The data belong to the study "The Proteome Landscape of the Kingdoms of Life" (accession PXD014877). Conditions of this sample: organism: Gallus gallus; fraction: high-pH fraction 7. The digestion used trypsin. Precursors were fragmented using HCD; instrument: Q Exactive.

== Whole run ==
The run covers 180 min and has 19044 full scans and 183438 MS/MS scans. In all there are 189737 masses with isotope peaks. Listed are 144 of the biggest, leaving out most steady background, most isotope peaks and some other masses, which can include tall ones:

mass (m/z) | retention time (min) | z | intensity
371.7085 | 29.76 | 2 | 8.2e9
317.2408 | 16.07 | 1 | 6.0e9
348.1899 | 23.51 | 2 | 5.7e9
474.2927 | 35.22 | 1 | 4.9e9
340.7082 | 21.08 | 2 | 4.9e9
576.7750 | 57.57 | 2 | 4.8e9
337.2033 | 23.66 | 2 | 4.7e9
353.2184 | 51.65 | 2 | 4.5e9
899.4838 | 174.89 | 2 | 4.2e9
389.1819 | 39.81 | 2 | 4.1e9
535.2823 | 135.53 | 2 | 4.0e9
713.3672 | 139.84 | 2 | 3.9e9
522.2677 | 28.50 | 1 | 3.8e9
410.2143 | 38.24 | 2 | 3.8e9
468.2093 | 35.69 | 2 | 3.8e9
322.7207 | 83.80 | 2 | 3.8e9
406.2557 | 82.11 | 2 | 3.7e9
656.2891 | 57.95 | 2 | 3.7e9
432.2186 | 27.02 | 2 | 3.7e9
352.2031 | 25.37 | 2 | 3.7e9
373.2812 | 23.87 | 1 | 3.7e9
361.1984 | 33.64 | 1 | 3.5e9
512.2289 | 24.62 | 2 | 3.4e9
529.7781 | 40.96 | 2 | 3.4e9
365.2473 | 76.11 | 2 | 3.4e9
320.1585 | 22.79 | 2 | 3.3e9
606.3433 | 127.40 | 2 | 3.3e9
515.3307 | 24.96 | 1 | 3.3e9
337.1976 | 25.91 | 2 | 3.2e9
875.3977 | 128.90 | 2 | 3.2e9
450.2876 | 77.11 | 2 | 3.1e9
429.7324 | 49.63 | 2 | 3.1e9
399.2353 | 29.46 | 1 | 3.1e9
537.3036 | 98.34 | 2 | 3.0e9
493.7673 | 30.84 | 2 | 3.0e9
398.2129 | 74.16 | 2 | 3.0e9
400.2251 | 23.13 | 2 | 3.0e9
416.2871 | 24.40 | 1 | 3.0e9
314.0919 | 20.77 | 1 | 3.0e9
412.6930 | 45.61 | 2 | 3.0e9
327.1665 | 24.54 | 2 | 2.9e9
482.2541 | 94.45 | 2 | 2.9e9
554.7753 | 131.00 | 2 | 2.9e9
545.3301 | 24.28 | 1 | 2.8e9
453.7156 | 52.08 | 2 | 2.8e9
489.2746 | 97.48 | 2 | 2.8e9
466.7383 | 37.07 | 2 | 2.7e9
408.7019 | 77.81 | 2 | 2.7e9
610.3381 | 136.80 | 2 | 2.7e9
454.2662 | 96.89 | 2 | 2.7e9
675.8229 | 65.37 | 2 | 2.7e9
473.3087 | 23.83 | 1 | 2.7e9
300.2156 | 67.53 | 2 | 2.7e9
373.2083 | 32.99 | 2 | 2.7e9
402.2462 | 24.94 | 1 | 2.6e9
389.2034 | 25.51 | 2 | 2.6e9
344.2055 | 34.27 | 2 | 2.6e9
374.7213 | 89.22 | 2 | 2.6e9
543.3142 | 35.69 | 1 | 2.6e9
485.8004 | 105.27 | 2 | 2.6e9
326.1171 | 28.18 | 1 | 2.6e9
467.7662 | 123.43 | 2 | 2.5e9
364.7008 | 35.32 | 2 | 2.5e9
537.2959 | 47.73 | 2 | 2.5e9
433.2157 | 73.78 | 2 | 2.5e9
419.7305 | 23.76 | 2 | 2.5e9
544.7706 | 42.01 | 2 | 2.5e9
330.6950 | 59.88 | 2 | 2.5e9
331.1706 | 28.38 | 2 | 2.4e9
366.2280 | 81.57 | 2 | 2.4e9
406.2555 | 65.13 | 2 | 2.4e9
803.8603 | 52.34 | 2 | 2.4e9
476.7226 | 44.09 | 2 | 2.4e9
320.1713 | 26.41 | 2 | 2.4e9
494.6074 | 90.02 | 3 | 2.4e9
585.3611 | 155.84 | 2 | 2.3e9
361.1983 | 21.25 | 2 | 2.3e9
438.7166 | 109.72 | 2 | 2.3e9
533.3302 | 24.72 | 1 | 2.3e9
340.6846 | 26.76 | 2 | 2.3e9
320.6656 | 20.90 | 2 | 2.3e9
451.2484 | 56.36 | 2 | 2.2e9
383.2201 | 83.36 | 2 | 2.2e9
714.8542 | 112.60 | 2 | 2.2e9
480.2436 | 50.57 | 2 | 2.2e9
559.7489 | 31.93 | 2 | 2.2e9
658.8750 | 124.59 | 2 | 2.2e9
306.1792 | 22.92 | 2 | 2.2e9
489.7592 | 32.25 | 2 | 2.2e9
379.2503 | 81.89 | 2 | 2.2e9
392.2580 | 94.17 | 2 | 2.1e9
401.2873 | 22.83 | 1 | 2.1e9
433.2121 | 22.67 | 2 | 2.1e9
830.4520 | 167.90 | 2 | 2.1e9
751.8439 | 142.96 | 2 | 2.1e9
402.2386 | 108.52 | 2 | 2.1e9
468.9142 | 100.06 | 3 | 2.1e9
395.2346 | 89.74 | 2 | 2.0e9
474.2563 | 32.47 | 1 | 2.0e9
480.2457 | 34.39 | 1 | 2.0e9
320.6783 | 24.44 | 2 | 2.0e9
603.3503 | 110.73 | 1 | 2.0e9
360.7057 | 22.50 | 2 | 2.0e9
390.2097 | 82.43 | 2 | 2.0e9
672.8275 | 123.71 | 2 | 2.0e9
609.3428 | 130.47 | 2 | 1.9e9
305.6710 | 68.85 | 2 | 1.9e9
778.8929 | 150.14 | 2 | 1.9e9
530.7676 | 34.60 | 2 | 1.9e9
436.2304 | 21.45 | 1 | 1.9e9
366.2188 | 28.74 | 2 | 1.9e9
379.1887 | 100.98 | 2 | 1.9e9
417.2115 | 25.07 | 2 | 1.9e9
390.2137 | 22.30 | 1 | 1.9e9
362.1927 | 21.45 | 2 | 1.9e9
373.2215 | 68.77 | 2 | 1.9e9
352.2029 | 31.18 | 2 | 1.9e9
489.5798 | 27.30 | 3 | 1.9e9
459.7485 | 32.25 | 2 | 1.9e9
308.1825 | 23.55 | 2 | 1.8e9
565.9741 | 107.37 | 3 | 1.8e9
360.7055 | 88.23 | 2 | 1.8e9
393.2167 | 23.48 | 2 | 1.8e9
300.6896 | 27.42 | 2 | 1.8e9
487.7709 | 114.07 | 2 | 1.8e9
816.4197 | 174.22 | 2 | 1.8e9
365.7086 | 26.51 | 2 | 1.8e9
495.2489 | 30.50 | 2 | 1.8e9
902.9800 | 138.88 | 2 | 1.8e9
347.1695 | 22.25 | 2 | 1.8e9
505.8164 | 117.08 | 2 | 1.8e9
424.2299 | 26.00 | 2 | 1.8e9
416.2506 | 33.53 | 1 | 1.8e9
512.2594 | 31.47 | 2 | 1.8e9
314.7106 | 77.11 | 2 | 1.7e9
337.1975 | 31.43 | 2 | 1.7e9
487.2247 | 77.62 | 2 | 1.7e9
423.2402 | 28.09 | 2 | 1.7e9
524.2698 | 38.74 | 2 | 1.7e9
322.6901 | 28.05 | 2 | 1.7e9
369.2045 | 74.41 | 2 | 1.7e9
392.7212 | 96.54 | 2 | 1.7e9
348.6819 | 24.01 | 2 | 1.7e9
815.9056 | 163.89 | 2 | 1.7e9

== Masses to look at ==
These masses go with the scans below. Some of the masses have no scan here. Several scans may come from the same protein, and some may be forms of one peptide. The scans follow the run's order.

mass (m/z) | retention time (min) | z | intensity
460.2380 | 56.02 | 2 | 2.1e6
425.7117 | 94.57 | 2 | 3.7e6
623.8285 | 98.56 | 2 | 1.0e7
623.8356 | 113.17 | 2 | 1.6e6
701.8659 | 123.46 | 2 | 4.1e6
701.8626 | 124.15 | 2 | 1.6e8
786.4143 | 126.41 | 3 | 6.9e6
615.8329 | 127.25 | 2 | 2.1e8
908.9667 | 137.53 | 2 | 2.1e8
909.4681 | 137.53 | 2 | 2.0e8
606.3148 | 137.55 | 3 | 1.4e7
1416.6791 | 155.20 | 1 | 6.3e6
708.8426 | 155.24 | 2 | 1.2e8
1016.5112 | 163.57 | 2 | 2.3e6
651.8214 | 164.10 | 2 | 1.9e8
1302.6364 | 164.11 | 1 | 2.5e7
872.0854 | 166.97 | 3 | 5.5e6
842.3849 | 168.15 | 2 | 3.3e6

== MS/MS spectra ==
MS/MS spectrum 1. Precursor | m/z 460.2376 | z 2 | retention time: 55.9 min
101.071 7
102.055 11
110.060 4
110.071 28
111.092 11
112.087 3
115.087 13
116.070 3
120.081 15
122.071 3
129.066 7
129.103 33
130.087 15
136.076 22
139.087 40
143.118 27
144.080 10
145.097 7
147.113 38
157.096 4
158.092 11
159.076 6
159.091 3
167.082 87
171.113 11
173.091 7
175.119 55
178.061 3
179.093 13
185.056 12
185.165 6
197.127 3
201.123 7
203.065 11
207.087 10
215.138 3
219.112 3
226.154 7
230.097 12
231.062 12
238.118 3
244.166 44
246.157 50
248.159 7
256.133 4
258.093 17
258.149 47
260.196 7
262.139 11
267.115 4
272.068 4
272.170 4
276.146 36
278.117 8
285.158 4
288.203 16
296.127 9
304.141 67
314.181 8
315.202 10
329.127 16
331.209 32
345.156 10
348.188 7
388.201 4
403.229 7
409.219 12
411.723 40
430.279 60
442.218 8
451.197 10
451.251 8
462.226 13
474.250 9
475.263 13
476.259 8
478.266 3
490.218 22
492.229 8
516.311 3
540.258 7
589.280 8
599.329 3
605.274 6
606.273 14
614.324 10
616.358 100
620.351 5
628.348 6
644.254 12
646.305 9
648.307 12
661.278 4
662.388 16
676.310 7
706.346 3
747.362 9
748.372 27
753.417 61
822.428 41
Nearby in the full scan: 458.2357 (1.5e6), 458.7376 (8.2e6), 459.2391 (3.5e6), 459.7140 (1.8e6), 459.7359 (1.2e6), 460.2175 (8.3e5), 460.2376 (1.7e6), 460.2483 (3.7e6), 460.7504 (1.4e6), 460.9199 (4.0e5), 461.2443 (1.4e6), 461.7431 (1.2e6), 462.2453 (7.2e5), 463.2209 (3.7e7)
Matches:
* PC(cam)ALYAPK | 0.99
Protein: Uroporphyrinogen decarboxylase (UROD, A0A8V1AC82)
Explained peaks: y1 = 147.113; y2 = 244.166; y3 = 315.202; y4 = 478.266; y6 = 662.388; y7 = 822.428; b2 = 258.093; b3 = 329.127; b4 = 442.218; b5 = 605.274; b6 = 676.310; y1-H2O = 129.103; y1-NH3 = 130.087; y2-H2O = 226.154; a2 = 230.097; imm(Y) = 136.076

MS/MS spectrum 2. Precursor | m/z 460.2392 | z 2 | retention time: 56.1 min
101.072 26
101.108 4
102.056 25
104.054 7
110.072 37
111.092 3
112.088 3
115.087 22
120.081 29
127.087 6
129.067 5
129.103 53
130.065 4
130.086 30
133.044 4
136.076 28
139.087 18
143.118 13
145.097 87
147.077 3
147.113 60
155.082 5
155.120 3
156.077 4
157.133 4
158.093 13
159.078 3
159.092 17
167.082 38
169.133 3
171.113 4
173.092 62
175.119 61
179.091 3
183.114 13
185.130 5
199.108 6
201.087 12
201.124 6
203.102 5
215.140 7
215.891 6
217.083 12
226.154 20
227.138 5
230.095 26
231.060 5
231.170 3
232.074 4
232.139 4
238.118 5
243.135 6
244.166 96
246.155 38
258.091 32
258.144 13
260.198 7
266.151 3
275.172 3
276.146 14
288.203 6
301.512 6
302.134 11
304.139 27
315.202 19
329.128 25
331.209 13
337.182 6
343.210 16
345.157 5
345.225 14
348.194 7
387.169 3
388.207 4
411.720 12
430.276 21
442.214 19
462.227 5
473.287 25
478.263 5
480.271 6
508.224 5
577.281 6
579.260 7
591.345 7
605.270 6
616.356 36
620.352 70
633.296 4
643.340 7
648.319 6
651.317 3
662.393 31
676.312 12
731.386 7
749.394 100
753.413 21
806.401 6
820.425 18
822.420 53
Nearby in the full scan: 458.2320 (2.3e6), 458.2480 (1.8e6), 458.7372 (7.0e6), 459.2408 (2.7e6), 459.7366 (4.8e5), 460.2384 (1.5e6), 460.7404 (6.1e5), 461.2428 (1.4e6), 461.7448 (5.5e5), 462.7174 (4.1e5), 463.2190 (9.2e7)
Same precursor as scan 1 and at about the same time. Recurring here: scan 1's b5, b6, y1, y2, y3, y4, y6 and y7.
Matches:
* PC(cam)ALYAPK | 0.99
Protein: Uroporphyrinogen decarboxylase (UROD, A0A8V1AC82)
Explained peaks: y1 = 147.113; y2 = 244.166; y3 = 315.202; y4 = 478.263; y5 = 591.345; y6 = 662.393; y7 = 822.420; y7²⁺ = 411.720; b2 = 258.091; b3 = 329.128; b4 = 442.214; b5 = 605.270; b6 = 676.312; y1-H2O = 129.103; y1-NH3 = 130.086; y2-H2O = 226.154; y2-NH3 = 227.138; a2 = 230.095; a5 = 577.281; a6 = 648.319; internal ALY = 348.194; internal C(cam)ALY = 508.224; imm(K) = 101.108; imm(C(cam)) = 133.044; imm(Y) = 136.076

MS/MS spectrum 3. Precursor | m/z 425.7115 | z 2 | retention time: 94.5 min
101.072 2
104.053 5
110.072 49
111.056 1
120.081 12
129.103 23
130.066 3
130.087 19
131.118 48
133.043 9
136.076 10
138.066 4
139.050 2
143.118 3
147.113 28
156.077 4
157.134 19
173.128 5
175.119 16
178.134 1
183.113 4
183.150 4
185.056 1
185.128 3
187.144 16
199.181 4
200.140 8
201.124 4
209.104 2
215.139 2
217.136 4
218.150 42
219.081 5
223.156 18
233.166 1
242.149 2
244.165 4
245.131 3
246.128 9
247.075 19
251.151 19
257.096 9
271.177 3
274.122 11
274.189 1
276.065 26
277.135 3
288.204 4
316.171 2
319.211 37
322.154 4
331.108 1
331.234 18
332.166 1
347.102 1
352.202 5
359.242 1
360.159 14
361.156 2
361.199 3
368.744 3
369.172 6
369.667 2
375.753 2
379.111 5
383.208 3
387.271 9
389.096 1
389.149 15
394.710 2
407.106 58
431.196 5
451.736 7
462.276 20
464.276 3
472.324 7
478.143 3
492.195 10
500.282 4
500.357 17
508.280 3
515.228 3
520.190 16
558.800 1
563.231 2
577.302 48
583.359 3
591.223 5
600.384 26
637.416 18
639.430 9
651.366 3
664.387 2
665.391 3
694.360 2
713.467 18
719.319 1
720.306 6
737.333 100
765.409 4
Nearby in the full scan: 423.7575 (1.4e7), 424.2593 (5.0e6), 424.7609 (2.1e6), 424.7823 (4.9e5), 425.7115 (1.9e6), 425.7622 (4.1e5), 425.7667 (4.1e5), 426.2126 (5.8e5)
Matches:
* LC(cam)DMIAK | 0.99
Protein: Macrophage migration inhibitory factor (MIF, Q02960)
Explained peaks: y1 = 147.113; y2 = 218.150; y3 = 331.234; y4 = 462.276; y5 = 577.302; y6 = 737.333; y6²⁺ = 369.172; b2 = 274.122; b3 = 389.149; b4 = 520.190; y1-H2O = 129.103; y1-NH3 = 130.087; y2-H2O = 200.140; y2-NH3 = 201.124; y6-H2O = 719.319; y6-NH3 = 720.306; a2 = 246.128; a3 = 361.156; a4 = 492.195; internal MIA = 316.171; internal DMI = 360.159; internal C(cam)DM = 407.106; internal DMIA = 431.196; imm(M) = 104.053; imm(C(cam)) = 133.043

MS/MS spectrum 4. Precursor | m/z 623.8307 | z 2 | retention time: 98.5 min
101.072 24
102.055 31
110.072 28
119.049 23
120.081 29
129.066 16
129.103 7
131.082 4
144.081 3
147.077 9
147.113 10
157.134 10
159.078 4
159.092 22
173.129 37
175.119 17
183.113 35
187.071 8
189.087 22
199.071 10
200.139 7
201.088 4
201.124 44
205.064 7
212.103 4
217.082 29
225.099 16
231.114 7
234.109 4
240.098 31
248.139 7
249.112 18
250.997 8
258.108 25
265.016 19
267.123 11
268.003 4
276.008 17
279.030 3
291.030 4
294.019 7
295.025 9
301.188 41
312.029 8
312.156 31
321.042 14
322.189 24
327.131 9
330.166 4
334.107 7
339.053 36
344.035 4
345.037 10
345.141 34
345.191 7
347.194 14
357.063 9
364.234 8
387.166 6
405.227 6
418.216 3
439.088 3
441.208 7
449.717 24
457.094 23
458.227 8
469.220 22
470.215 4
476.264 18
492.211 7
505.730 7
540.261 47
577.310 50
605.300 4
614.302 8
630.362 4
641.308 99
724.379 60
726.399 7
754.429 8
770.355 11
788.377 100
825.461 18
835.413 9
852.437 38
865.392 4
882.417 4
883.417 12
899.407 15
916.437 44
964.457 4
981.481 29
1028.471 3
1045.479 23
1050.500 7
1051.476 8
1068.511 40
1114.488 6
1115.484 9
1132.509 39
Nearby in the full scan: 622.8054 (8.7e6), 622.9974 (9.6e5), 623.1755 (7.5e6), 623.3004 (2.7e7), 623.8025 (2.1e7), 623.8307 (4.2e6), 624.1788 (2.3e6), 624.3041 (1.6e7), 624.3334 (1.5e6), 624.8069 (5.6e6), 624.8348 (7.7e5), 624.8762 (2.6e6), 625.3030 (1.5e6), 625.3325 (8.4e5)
Matches: no peptide assigned

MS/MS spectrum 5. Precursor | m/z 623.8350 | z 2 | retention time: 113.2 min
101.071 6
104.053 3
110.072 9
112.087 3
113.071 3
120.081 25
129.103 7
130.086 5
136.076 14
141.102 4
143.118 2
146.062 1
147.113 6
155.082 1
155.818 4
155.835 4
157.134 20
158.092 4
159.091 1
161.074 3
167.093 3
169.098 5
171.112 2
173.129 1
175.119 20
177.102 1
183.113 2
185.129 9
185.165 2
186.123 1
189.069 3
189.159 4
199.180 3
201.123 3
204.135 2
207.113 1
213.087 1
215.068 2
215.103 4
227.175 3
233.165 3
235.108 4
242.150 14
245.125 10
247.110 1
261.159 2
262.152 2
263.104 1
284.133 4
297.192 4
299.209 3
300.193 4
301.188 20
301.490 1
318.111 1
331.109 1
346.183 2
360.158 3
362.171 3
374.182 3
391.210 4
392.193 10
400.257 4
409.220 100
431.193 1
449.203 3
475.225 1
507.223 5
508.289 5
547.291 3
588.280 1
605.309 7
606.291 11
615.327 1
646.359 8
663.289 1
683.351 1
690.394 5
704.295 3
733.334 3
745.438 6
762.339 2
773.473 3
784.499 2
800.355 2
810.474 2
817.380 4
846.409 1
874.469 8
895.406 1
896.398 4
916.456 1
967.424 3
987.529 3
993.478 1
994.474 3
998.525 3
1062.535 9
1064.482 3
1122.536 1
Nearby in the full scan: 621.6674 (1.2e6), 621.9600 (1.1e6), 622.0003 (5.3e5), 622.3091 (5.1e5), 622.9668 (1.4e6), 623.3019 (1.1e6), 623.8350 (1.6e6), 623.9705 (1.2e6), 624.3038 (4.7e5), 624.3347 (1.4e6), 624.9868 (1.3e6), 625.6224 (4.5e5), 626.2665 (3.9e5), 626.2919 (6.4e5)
Matches:
* ALGMEVVM(ox)VPGK | 0.90
Protein: Uroporphyrinogen decarboxylase (UROD, A0A8V1AC82)
Explained peaks: y1 = 147.113; y2 = 204.135; y3 = 301.188; y4 = 400.257; y5 = 547.291; y6 = 646.359; y7 = 745.438; y8 = 874.469; y10 = 1062.535; b2 = 185.129; b3 = 242.150; y1-H2O = 129.103; y1-NH3 = 130.086; y2-H2O = 186.123; y8-CH4SO = 810.474; a2 = 157.134; prec-NH3²⁺ = 615.327; internal GME = 318.111; internal VVM(ox) = 346.183; internal MEV = 360.158; internal EVVM(ox) = 475.225; imm(M) = 104.053

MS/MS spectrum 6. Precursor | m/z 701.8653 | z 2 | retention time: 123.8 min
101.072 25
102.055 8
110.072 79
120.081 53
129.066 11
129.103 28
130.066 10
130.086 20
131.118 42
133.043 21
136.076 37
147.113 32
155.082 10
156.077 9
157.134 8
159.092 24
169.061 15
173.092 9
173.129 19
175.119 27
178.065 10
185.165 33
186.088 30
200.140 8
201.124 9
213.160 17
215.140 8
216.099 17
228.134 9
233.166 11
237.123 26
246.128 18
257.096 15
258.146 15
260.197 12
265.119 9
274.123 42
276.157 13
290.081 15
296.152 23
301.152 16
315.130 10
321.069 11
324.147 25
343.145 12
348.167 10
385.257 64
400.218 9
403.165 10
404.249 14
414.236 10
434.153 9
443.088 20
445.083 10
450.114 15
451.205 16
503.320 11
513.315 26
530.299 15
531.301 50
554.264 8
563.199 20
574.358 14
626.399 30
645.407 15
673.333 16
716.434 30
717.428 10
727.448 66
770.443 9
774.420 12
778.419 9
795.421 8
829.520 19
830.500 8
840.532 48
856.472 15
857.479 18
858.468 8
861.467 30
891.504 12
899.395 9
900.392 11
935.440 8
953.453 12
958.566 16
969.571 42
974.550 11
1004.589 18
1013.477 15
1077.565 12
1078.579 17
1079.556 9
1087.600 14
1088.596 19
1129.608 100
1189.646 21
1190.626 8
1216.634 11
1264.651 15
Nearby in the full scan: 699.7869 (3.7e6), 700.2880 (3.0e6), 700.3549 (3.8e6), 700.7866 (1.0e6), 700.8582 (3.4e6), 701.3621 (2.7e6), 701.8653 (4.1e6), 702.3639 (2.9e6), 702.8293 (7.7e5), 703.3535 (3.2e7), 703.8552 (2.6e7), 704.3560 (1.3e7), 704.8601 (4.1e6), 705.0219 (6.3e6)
Matches:
* LC(cam)C(cam)ELTLQPLR | 0.99
Protein: Uroporphyrinogen decarboxylase (UROD, A0A8V1AC82)
Explained peaks: y1 = 175.119; y3 = 385.257; y4 = 513.315; y5 = 626.399; y6 = 727.448; y7 = 840.532; y8 = 969.571; y9 = 1129.608; b2 = 274.123; b3 = 434.153; b4 = 563.199; a2 = 246.128; internal C(cam)EL = 403.165; internal C(cam)C(cam)E = 450.114; imm(Q) = 101.072; imm(E) = 102.055; imm(C(cam)) = 133.043

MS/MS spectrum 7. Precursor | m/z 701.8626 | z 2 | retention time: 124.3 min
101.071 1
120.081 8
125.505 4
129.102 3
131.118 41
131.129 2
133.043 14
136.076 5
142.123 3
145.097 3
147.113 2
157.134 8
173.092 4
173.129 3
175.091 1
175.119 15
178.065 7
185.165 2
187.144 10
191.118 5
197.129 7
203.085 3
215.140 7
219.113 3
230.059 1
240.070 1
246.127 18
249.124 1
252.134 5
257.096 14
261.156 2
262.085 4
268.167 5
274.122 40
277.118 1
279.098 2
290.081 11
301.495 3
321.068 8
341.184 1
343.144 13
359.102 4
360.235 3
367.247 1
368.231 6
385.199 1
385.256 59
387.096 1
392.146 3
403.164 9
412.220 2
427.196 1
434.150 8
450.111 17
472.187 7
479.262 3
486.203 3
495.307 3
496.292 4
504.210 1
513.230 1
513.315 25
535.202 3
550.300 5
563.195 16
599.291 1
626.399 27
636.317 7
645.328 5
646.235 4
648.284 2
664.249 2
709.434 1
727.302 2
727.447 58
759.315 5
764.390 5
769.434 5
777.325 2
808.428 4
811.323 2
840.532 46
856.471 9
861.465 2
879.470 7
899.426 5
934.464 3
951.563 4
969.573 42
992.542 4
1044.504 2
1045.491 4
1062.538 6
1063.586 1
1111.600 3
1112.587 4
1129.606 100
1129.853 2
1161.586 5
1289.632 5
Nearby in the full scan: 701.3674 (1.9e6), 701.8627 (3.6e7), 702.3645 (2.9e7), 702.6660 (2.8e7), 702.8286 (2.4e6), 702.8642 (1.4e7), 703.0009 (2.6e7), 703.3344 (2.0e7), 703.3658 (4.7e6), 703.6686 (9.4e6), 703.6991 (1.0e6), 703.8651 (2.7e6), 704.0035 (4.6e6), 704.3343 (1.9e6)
Same precursor as scan 6. Shared peaks include that scan's y1, y3, y4, y5, y6, y7, y8 and y9.
Matches:
* LC(cam)C(cam)ELTLQPLR | 0.99
Protein: Uroporphyrinogen decarboxylase (UROD, A0A8V1AC82)
Explained peaks: y1 = 175.119; y3 = 385.256; y4 = 513.315; y5 = 626.399; y6 = 727.447; y7 = 840.532; y8 = 969.573; y9 = 1129.606; y10 = 1289.632; y10²⁺ = 645.328; b2 = 274.122; b3 = 434.150; b4 = 563.195; b6 = 777.325; y3-H2O = 367.247; y3-NH3 = 368.231; y4-H2O = 495.307; y4-NH3 = 496.292; y6-H2O = 709.434; y8-H2O = 951.563; y9-H2O = 1111.600; y9-NH3 = 1112.587; y10-H2O²⁺ = 636.317; b6-H2O = 759.315; a2 = 246.127; a4 = 535.202; internal LT-CO = 187.144; internal LT-H2O = 197.129; internal LT = 215.140; internal C(cam)E-CO = 262.085; internal C(cam)E = 290.081; internal C(cam)C(cam) = 321.068; internal C(cam)EL = 403.164; internal C(cam)C(cam)E = 450.111; internal C(cam)ELT = 504.210; imm(Q) = 101.071; imm(C(cam)) = 133.043

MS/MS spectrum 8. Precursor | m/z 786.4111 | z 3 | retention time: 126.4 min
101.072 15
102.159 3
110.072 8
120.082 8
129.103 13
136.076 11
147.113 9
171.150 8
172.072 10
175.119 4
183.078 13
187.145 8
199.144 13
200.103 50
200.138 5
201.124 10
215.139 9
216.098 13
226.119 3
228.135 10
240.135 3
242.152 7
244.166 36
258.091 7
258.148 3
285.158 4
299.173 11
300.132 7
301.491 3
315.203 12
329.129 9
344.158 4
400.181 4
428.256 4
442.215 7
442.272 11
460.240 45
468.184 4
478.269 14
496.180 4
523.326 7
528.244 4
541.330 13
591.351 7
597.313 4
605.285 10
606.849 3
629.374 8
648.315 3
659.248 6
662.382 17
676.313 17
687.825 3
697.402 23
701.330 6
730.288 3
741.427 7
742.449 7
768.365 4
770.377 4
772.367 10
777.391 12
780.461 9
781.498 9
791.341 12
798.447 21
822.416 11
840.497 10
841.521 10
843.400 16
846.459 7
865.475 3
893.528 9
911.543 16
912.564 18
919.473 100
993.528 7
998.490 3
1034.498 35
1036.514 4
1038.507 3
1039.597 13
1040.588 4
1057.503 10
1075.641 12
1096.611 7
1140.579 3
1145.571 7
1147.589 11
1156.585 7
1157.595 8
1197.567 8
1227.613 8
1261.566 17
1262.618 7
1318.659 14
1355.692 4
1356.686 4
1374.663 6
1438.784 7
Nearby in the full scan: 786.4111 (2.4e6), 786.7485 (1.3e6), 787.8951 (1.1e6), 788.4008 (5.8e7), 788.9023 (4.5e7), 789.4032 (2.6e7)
Compared with scan 2, this peptide measures about 1437.75 Da heavier. Recurring here: scan 2's y1, y2, y3, y4, y5, y6 and y7.
Matches:
* AQVGK(cam)GVTLQGNLDPC(cam)ALYAPK | 0.70
Protein: Uroporphyrinogen decarboxylase (UROD, A0A8V1AC82), if the peptide is right
Explained peaks: y1 = 147.113; y2 = 244.166; y3 = 315.203; y4 = 478.269; y5 = 591.351; y6 = 662.382; y7 = 822.416; y8 = 919.473; y8²⁺ = 460.240; y9 = 1034.498; y10 = 1147.589; y12 = 1318.659; b2 = 200.103; b3 = 299.173; b7 = 697.402; b8 = 798.447; b9 = 911.543; b10 = 1039.597; b11 = 1096.611; b14 = 1438.784; y1-H2O = 129.103; b2-NH3 = 183.078; b9-H2O = 893.528; b12-NH3²⁺ = 597.313; internal GN = 172.072; internal TL-CO = 187.145; internal QV-CO = 200.138; internal VT = 201.124; internal TL = 215.139; internal QV = 228.135; internal GVT-H2O = 240.135; internal LQ = 242.152; internal PC(cam) = 258.091; internal GVT = 258.148; internal QVG = 285.158; internal QGN = 300.132; internal PC(cam)A = 329.129; internal GNLD = 400.181; internal PC(cam)AL = 442.215; internal PC(cam)ALYA = 676.313; imm(Q) = 101.072; imm(Y) = 136.076

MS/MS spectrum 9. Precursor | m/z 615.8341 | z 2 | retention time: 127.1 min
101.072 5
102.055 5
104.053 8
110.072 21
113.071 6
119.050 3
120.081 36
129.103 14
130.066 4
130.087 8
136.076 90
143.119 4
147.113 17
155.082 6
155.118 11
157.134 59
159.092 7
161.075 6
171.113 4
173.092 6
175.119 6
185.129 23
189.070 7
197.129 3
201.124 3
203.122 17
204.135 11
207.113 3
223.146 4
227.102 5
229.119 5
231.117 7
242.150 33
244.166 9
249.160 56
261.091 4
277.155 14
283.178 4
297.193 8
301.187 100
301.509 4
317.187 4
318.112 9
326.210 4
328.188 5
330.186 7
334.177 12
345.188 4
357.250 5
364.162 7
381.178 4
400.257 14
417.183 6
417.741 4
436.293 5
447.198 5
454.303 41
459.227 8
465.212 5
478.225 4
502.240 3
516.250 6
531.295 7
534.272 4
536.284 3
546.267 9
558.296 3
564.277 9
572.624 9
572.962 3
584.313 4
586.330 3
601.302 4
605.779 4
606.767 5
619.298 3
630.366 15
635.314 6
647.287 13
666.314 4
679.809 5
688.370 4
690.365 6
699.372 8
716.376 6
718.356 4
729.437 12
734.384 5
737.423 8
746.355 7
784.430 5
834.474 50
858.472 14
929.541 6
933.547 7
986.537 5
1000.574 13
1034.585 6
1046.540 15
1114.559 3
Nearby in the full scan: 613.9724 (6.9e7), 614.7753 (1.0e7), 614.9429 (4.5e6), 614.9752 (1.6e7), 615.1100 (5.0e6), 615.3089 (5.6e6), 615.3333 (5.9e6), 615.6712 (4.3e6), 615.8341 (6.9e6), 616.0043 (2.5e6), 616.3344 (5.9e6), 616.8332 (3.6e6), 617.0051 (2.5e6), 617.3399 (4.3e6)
Against scan 5, this peptide measures about 16.00 Da lighter. Shared peaks include scan 5's b2, b3, y1, y2, y3 and y4. Moved by the same mass: that scan's y5 to 531.295, y6 to 630.366, y7 to 729.437, y8 to 858.472, y10 to 1046.540.
Matches:
* ALGMEVVMVPGK | 0.99
Protein: Uroporphyrinogen decarboxylase (UROD, A0A8V1AC82)
Explained peaks: y1 = 147.113; y2 = 204.135; y3 = 301.187; y4 = 400.257; y5 = 531.295; y6 = 630.366; y7 = 729.437; y8 = 858.472; y10 = 1046.540; b2 = 185.129; b3 = 242.150; b6 = 601.302; y1-H2O = 129.103; y1-NH3 = 130.087; y3-H2O = 283.178; a2 = 157.134; internal GME = 318.112; internal EVV = 328.188; internal VVM = 330.186; internal GMEV = 417.183; internal MEVV = 459.227; imm(E) = 102.055; imm(M) = 104.053

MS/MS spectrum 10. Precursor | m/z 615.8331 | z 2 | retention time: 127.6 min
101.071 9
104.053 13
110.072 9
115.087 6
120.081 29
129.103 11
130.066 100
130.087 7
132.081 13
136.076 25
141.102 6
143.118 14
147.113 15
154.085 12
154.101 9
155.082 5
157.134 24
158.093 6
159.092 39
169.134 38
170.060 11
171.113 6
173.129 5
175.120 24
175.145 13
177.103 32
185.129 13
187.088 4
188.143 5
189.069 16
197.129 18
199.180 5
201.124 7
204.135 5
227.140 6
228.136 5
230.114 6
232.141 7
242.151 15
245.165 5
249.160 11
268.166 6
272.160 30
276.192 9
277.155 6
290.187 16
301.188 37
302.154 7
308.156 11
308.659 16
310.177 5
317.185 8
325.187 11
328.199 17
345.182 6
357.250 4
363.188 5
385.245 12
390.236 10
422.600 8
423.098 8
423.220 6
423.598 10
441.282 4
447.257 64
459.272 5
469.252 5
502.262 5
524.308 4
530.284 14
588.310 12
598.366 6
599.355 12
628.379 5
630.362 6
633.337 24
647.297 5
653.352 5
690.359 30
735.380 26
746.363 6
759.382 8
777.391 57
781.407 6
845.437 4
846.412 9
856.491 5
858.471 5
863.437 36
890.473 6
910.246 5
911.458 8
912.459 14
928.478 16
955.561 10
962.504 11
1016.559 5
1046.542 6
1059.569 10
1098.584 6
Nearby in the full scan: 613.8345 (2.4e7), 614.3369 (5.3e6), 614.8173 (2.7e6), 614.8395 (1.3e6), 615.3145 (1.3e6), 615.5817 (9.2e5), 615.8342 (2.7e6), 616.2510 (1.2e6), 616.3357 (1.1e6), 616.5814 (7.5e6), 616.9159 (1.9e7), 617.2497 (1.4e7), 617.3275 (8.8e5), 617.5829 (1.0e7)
Matches:
* GLPVQFELNGR selected as M+1 | 0.90
Explained peaks: y1 = 175.120; y2 = 232.141; y4 = 459.272; y5 = 588.310; y6 = 735.380; y7 = 863.437; y8 = 962.504; y9 = 1059.569; y9²⁺ = 530.284; b2 = 171.113; b3 = 268.166; y1-NH3 = 158.093; y7-H2O = 845.437; y7-NH3 = 846.412; y7-H2O²⁺ = 423.220; a2 = 143.118; imm(Q) = 101.071; imm(F) = 120.081

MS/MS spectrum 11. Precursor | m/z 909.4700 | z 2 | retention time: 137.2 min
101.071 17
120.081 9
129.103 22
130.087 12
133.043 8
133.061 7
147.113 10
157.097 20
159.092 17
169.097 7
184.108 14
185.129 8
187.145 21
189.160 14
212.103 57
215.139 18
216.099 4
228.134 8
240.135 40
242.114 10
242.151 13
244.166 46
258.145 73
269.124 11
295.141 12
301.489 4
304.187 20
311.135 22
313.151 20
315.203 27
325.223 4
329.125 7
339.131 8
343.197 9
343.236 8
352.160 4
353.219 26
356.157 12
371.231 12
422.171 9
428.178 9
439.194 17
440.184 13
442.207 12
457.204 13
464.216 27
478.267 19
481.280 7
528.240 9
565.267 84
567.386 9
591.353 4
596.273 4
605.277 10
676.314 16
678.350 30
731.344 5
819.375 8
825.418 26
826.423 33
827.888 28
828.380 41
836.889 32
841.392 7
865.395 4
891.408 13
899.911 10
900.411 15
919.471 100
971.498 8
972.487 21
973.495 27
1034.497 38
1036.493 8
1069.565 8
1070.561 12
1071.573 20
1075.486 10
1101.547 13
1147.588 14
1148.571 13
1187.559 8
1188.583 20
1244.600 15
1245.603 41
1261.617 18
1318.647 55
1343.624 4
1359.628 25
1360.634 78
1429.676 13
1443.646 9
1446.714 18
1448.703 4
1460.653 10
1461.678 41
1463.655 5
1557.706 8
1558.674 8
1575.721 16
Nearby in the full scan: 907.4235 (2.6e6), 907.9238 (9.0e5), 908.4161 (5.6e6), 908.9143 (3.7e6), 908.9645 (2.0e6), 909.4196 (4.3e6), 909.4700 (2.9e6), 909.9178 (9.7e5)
Matches:
* GVTLQGNLDPC(cam)ALYAPK selected as M+1 | 0.99
Protein: Uroporphyrinogen decarboxylase (UROD, A0A8V1AC82)
Explained peaks: y1 = 147.113; y2 = 244.166; y3 = 315.203; y4 = 478.267; y5 = 591.353; y8 = 919.471; y9 = 1034.497; y10 = 1147.588; y11 = 1261.617; y12 = 1318.647; y13 = 1446.714; b2 = 157.097; b3 = 258.145; b4 = 371.231; y1-NH3 = 130.087; y11-NH3 = 1244.600; y13-NH3 = 1429.676; b3-H2O = 240.135; b4-H2O = 353.219; b5-H2O = 481.280; a2 = 129.103; a4 = 343.236; internal TLQ = 343.197; internal PC(cam)ALY = 605.277; internal PC(cam)ALYA = 676.314; imm(Q) = 101.071; imm(C(cam)) = 133.043; y11-NH3 13C = 1245.603

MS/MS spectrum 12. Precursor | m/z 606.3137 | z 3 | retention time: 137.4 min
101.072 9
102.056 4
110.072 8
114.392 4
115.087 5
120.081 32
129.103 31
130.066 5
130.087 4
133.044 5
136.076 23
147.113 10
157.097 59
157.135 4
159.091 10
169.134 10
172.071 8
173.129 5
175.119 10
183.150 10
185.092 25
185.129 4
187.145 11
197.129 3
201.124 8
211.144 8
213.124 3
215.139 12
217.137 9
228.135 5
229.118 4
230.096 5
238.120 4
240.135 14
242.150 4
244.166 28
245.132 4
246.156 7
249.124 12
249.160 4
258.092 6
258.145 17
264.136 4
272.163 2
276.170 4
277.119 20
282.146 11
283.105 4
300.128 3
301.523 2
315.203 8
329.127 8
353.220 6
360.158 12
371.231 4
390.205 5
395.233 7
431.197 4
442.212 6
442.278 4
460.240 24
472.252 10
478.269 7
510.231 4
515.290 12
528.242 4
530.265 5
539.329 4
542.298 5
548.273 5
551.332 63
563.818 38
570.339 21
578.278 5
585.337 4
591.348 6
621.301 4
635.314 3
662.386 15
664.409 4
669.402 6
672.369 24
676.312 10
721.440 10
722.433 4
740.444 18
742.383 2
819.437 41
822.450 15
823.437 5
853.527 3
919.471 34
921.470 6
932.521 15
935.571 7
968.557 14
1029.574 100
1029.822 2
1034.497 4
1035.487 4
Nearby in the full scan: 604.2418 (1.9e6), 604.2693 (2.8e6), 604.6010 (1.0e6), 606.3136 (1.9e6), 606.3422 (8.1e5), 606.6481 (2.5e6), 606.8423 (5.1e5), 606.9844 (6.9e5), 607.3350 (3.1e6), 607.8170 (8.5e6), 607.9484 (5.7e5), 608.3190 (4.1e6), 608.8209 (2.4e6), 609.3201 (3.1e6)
Compared with scan 2, this peptide measures about 897.46 Da heavier. Recurring here: that scan's y1, y2, y3, y4, y5 and y6.
Matches:
* GVTLQGNLDPC(cam)ALYAPK | 0.99
Protein: Uroporphyrinogen decarboxylase (UROD, A0A8V1AC82)
Explained peaks: y1 = 147.113; y2 = 244.166; y3 = 315.203; y4 = 478.269; y5 = 591.348; y6 = 662.386; y8 = 919.471; y8²⁺ = 460.240; y9 = 1034.497; b2 = 157.097; b3 = 258.145; b4 = 371.231; y1-NH3 = 130.087; b3-H2O = 240.135; b4-H2O = 353.220; a2 = 129.103; internal PC(cam)A = 329.127; internal PC(cam)AL = 442.212; internal PC(cam)ALYA = 676.312; imm(Q) = 101.072; imm(C(cam)) = 133.044; imm(Y) = 136.076

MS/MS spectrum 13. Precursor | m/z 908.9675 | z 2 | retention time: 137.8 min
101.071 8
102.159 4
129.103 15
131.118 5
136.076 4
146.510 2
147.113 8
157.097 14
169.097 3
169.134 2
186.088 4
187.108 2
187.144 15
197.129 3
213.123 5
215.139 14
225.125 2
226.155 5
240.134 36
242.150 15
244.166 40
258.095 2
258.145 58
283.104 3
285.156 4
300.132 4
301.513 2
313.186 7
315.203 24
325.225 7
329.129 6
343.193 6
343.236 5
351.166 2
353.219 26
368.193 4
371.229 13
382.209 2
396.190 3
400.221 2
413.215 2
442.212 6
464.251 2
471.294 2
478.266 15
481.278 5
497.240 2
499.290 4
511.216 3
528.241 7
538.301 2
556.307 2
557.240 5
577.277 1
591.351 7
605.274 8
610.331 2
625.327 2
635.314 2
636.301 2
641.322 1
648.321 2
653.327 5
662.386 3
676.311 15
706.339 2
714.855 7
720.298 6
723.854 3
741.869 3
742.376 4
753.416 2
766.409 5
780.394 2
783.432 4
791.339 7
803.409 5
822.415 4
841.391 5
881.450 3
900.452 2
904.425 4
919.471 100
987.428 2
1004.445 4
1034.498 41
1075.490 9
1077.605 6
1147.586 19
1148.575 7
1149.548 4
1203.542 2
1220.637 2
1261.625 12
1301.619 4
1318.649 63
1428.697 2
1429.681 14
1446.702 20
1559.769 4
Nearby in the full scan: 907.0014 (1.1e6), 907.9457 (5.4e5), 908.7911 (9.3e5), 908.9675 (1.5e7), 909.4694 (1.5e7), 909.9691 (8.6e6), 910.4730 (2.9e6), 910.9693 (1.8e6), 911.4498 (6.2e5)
Same neutral mass as scan 12, at another charge and at about the same time. Shared peaks include that scan's y1, y2, y3, y4, y5, y6, y8 and y9.
Matches:
* GVTLQGNLDPC(cam)ALYAPK | 0.99
Protein: Uroporphyrinogen decarboxylase (UROD, A0A8V1AC82)
Explained peaks: y1 = 147.113; y2 = 244.166; y3 = 315.203; y4 = 478.266; y5 = 591.351; y6 = 662.386; y7 = 822.415; y8 = 919.471; y9 = 1034.498; y10 = 1147.586; y11 = 1261.625; y12 = 1318.649; y13 = 1446.702; y13²⁺ = 723.854; y14²⁺ = 780.394; b2 = 157.097; b3 = 258.145; b4 = 371.229; b5 = 499.290; b6 = 556.307; b8 = 783.432; y2-H2O = 226.155; y12-NH3 = 1301.619; y13-H2O = 1428.697; y13-NH3 = 1429.681; y13-H2O²⁺ = 714.855; b3-H2O = 240.134; b4-H2O = 353.219; b5-H2O = 481.278; b6-H2O = 538.301; b7-NH3 = 653.327; b8-NH3 = 766.409; a2 = 129.103; a4 = 343.236; a5 = 471.294; prec-NH3²⁺ = 900.452; internal AP = 169.097; internal QG = 186.088; internal TL-CO = 187.144; internal TL-H2O = 197.129; internal TL = 215.139; internal LQ = 242.150; internal GNL = 285.156; internal QGN = 300.132; internal PC(cam)A = 329.129; internal TLQG = 400.221; internal LQGN = 413.215; internal PC(cam)AL = 442.212; internal PC(cam)ALY = 605.274; internal PC(cam)ALYA = 676.311; imm(Q) = 101.071; imm(Y) = 136.076

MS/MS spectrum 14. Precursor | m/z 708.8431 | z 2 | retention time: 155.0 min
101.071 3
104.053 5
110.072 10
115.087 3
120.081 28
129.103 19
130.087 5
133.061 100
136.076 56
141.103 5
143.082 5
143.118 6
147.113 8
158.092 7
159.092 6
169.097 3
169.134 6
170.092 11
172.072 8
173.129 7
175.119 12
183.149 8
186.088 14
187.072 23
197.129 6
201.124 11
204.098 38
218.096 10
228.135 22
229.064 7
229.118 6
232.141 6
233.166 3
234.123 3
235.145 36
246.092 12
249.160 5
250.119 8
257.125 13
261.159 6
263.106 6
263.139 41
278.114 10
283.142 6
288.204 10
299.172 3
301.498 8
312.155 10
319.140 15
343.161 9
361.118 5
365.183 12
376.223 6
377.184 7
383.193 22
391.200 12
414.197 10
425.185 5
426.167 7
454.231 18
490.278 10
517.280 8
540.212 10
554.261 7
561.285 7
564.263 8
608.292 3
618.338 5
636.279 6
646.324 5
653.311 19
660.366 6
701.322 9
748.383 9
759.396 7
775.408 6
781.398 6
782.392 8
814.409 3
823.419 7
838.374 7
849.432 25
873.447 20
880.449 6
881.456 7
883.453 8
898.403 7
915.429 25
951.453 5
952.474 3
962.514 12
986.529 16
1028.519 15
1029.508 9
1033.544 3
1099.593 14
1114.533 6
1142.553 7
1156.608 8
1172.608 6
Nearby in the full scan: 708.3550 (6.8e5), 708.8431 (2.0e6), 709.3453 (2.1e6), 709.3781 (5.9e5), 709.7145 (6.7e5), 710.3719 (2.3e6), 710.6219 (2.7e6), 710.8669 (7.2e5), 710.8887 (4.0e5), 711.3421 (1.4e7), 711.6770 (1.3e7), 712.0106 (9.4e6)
Matches:
* VYINYFDINAAN | 0.99
Protein: Macrophage migration inhibitory factor (MIF, Q02960)
Explained peaks: y1 = 133.061; y2 = 204.098; b2 = 263.139; b3 = 376.223; b7 = 915.429; b8 = 1028.519; b9 = 1142.553; y2-H2O = 186.088; y2-NH3 = 187.072; y3-H2O = 257.125; b6-H2O = 782.392; b7-NH3 = 898.403; a2 = 235.145; internal INA = 299.172; internal DIN = 343.161; internal YIN = 391.200; internal DINA = 414.197; internal NYF = 425.185; internal YFD = 426.167; internal NYFD = 540.212; internal YINY = 554.261; imm(F) = 120.081; imm(Y) = 136.076

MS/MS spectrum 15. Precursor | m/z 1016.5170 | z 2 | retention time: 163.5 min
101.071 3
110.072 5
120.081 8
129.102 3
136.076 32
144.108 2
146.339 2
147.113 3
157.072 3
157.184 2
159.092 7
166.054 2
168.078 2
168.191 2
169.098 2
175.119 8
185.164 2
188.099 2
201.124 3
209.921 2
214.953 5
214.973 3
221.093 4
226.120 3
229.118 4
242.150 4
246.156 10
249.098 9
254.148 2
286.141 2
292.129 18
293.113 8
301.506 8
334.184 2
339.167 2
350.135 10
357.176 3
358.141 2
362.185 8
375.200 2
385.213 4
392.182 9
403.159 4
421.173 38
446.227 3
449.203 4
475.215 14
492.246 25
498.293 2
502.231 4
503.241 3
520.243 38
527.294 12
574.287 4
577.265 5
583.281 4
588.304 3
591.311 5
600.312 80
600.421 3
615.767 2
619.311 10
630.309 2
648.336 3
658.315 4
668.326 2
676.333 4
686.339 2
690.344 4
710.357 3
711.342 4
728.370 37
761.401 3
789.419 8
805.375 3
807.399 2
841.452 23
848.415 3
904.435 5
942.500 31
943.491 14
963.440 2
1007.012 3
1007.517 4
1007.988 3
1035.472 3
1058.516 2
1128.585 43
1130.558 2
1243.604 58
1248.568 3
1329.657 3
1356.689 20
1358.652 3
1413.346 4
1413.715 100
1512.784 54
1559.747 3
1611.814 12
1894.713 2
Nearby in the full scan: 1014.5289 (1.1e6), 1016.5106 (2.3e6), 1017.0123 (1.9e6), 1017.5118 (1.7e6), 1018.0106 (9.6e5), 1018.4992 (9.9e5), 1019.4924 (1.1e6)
Matches:
* AGYEVVGLDWTIQPQEAR | 0.90
Protein: Uroporphyrinogen decarboxylase (UROD, A0A8V1AC82)
Explained peaks: y1 = 175.119; y2 = 246.156; y3 = 375.200; y5 = 600.312; y6 = 728.370; y7 = 841.452; y8 = 942.500; y9 = 1128.585; y10 = 1243.604; y11 = 1356.689; y12 = 1413.715; y13 = 1512.784; b3 = 292.129; b4 = 421.173; b5 = 520.243; b6 = 619.311; b7 = 676.333; b8 = 789.419; b9 = 904.435; y5-NH3 = 583.281; y6-H2O = 710.357; y6-NH3 = 711.342; y16-H2O²⁺ = 943.491; b4-H2O = 403.159; b5-H2O = 502.231; b7-H2O = 658.315; a2 = 101.071; a5 = 492.246; a6 = 591.311; a7 = 648.336; prec-H2O²⁺ = 1007.517; prec-NH3²⁺ = 1007.988; internal EV-CO = 201.124; internal GY = 221.093; internal QP = 226.120; internal EV = 229.118; internal IQ = 242.150; internal GLD = 286.141; internal YE = 293.113; internal GYE = 350.135; internal YEV = 392.182; internal GYEV = 449.203; imm(Y) = 136.076; imm(W) = 159.092

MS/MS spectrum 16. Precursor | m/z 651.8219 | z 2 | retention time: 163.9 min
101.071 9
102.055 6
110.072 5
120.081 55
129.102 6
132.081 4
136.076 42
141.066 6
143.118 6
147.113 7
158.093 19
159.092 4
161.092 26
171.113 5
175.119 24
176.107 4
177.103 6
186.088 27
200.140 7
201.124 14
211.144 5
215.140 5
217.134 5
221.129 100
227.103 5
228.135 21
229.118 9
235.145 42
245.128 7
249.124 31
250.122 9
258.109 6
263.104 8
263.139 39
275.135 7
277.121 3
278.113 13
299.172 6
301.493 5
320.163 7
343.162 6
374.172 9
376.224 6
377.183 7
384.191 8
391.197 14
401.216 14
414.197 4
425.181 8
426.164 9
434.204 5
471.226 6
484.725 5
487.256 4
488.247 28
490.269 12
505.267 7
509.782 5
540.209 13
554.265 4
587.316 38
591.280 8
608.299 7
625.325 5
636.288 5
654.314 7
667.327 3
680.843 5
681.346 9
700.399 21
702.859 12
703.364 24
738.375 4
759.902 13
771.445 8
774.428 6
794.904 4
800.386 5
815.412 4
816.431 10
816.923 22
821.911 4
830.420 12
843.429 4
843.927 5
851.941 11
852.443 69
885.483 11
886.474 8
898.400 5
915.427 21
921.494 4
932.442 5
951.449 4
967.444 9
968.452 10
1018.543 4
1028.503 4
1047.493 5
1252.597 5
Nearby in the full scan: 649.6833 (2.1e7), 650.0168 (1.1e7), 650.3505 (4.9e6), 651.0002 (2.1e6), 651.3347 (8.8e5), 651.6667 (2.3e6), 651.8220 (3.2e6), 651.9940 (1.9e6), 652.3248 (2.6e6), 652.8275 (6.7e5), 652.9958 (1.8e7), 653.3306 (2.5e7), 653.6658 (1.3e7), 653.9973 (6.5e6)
Against scan 14, the neutral mass is about 114.04 Da lighter. The peaks in common include that scan's b2, b3, b7 and b8.
Matches:
* VYINYFDINAA | 0.90
Protein: Macrophage migration inhibitory factor (MIF, Q02960)
Explained peaks: y2 = 161.092; y3 = 275.135; b2 = 263.139; b3 = 376.224; b4 = 490.269; b7 = 915.427; b8 = 1028.503; y3-NH3 = 258.109; b2-H2O = 245.128; b7-NH3 = 898.400; a2 = 235.145; internal INA = 299.172; internal DIN = 343.162; internal YIN = 391.197; internal DINA = 414.197; internal NYF = 425.181; internal YFD = 426.164; internal NYFD = 540.209; internal YINY = 554.265; imm(F) = 120.081; imm(Y) = 136.076

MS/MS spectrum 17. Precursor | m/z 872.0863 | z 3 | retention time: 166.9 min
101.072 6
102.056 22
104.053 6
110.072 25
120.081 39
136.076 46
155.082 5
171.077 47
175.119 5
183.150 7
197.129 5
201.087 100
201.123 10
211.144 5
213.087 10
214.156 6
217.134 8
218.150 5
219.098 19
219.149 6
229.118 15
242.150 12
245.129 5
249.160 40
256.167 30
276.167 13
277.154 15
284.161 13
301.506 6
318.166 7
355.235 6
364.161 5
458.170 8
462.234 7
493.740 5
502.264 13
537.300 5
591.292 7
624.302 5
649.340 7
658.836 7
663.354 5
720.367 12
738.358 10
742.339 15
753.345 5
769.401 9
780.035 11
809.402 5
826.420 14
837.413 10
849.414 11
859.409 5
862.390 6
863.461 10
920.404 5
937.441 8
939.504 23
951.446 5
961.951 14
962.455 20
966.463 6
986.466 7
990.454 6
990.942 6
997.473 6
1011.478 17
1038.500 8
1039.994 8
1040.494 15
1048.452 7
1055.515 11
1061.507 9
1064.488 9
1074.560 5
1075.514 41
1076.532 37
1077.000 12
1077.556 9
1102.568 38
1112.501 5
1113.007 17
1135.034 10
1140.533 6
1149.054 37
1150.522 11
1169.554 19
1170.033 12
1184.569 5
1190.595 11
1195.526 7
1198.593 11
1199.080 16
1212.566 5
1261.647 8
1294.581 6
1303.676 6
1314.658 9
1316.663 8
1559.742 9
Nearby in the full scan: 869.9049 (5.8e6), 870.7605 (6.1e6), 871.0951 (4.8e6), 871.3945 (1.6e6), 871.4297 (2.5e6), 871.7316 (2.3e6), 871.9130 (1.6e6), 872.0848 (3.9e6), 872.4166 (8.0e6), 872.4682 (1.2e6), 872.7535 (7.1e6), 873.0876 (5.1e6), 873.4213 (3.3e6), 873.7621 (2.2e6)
Matches:
* YIANLGHGLYPDMNPEHVGAFVEA | 0.99
Protein: Uroporphyrinogen decarboxylase (UROD, A0A8V1AC82)
Explained peaks: y2 = 219.098; y3 = 318.166; y10 = 1055.515; y11 = 1169.554; y20²⁺ = 1077.000; y22³⁺ = 780.035; b2 = 277.154; b4 = 462.234; b7 = 769.401; b8 = 826.420; b9 = 939.504; b10 = 1102.568; b12 = 1314.658; b14 = 1559.742; b17²⁺ = 961.951; b18²⁺ = 1011.478; b19²⁺ = 1039.994; b20²⁺ = 1075.514; b21²⁺ = 1149.054; b22²⁺ = 1198.593; y2-H2O = 201.087; b8-NH3 = 809.402; b21-NH3²⁺ = 1140.533; a2 = 249.160; internal VE-CO = 201.123; internal PD = 213.087; internal VE = 229.118; internal PEH = 364.161; internal PDMN = 458.170; internal PEHVGA = 591.292; imm(E) = 102.056; imm(M) = 104.053; imm(H) = 110.072; imm(F) = 120.081; imm(Y) = 136.076; b17²⁺ 13C = 962.455; b19²⁺ 13C = 1040.494

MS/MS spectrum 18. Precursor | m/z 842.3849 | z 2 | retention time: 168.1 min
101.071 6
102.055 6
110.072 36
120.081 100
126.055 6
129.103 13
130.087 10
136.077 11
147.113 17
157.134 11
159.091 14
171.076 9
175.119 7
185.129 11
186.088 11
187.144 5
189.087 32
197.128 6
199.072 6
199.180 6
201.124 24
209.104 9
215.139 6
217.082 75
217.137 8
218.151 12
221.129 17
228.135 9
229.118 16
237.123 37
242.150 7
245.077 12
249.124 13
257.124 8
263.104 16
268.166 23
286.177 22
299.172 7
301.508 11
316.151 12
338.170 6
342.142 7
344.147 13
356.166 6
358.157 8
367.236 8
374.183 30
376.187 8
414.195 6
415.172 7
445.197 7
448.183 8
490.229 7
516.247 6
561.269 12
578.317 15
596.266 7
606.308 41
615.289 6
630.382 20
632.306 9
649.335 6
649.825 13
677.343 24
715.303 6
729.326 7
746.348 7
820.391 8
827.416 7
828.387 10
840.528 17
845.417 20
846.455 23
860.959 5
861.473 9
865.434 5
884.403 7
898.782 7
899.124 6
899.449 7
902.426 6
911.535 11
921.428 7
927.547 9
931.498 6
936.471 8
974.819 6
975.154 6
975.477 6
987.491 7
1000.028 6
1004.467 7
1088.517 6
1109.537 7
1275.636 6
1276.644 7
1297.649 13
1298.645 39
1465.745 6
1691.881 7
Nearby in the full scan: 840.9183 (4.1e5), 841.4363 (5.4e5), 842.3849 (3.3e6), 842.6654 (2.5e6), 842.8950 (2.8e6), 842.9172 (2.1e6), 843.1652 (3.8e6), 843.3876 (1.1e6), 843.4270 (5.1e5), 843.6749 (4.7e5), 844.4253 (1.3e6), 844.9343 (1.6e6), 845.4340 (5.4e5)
Matches:
* FDINAANVGWNGSTFA | 0.90
Protein: Macrophage migration inhibitory factor (MIF, Q02960)
Explained peaks: y2 = 237.123; y3 = 338.170; y6 = 596.266; b2 = 263.104; b3 = 376.187; b4 = 490.229; b5 = 561.269; b6 = 632.306; b7 = 746.348; b8 = 845.417; b9 = 902.426; b10 = 1088.517; b7-NH3 = 729.326; b8-H2O = 827.416; b8-NH3 = 828.387; internal NAA = 257.124; internal INA = 299.172; internal GWNG = 415.172; imm(F) = 120.081; imm(W) = 159.091

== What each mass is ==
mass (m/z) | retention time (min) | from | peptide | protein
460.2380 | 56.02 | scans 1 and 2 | PC(cam)ALYAPK | UROD
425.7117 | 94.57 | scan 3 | LC(cam)DMIAK | MIF
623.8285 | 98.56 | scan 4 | unlabelled | -
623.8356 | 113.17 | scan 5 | ALGMEVVM(ox)VPGK | UROD
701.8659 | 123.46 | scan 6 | LC(cam)C(cam)ELTLQPLR | UROD
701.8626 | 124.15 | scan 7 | LC(cam)C(cam)ELTLQPLR | UROD
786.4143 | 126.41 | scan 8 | AQVGK(cam)GVTLQGNLDPC(cam)ALYAPK (uncertain) | UROD, if the peptide is right
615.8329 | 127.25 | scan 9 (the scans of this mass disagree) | ALGMEVVMVPGK | UROD
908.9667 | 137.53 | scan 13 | GVTLQGNLDPC(cam)ALYAPK | UROD
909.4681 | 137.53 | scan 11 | GVTLQGNLDPC(cam)ALYAPK selected as M+1 | UROD
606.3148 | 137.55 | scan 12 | GVTLQGNLDPC(cam)ALYAPK | UROD
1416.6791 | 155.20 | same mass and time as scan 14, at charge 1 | VYINYFDINAAN | MIF
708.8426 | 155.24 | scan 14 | VYINYFDINAAN | MIF
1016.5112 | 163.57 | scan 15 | AGYEVVGLDWTIQPQEAR | UROD
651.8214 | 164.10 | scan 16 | VYINYFDINAA | MIF
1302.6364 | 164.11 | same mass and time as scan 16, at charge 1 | VYINYFDINAA | MIF
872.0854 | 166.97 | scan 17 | YIANLGHGLYPDMNPEHVGAFVEA | UROD
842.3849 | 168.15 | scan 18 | FDINAANVGWNGSTFA | MIF

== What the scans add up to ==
- Scans 1, 2, 5, 6, 7, 9, 11, 12, 13, 15 and 17: 6 peptides of Uroporphyrinogen decarboxylase (UROD, A0A8V1AC82). These scans cover residues 159-169, 188-199, 370-387, 393-409 and 428-451 of its 463 residues. Scan 8 may belong here too.
- Scans 3, 14, 16 and 18: 4 peptides of Macrophage migration inhibitory factor (MIF, Q02960). These scans cover residues 80-86 and 95-115 of its 115 residues.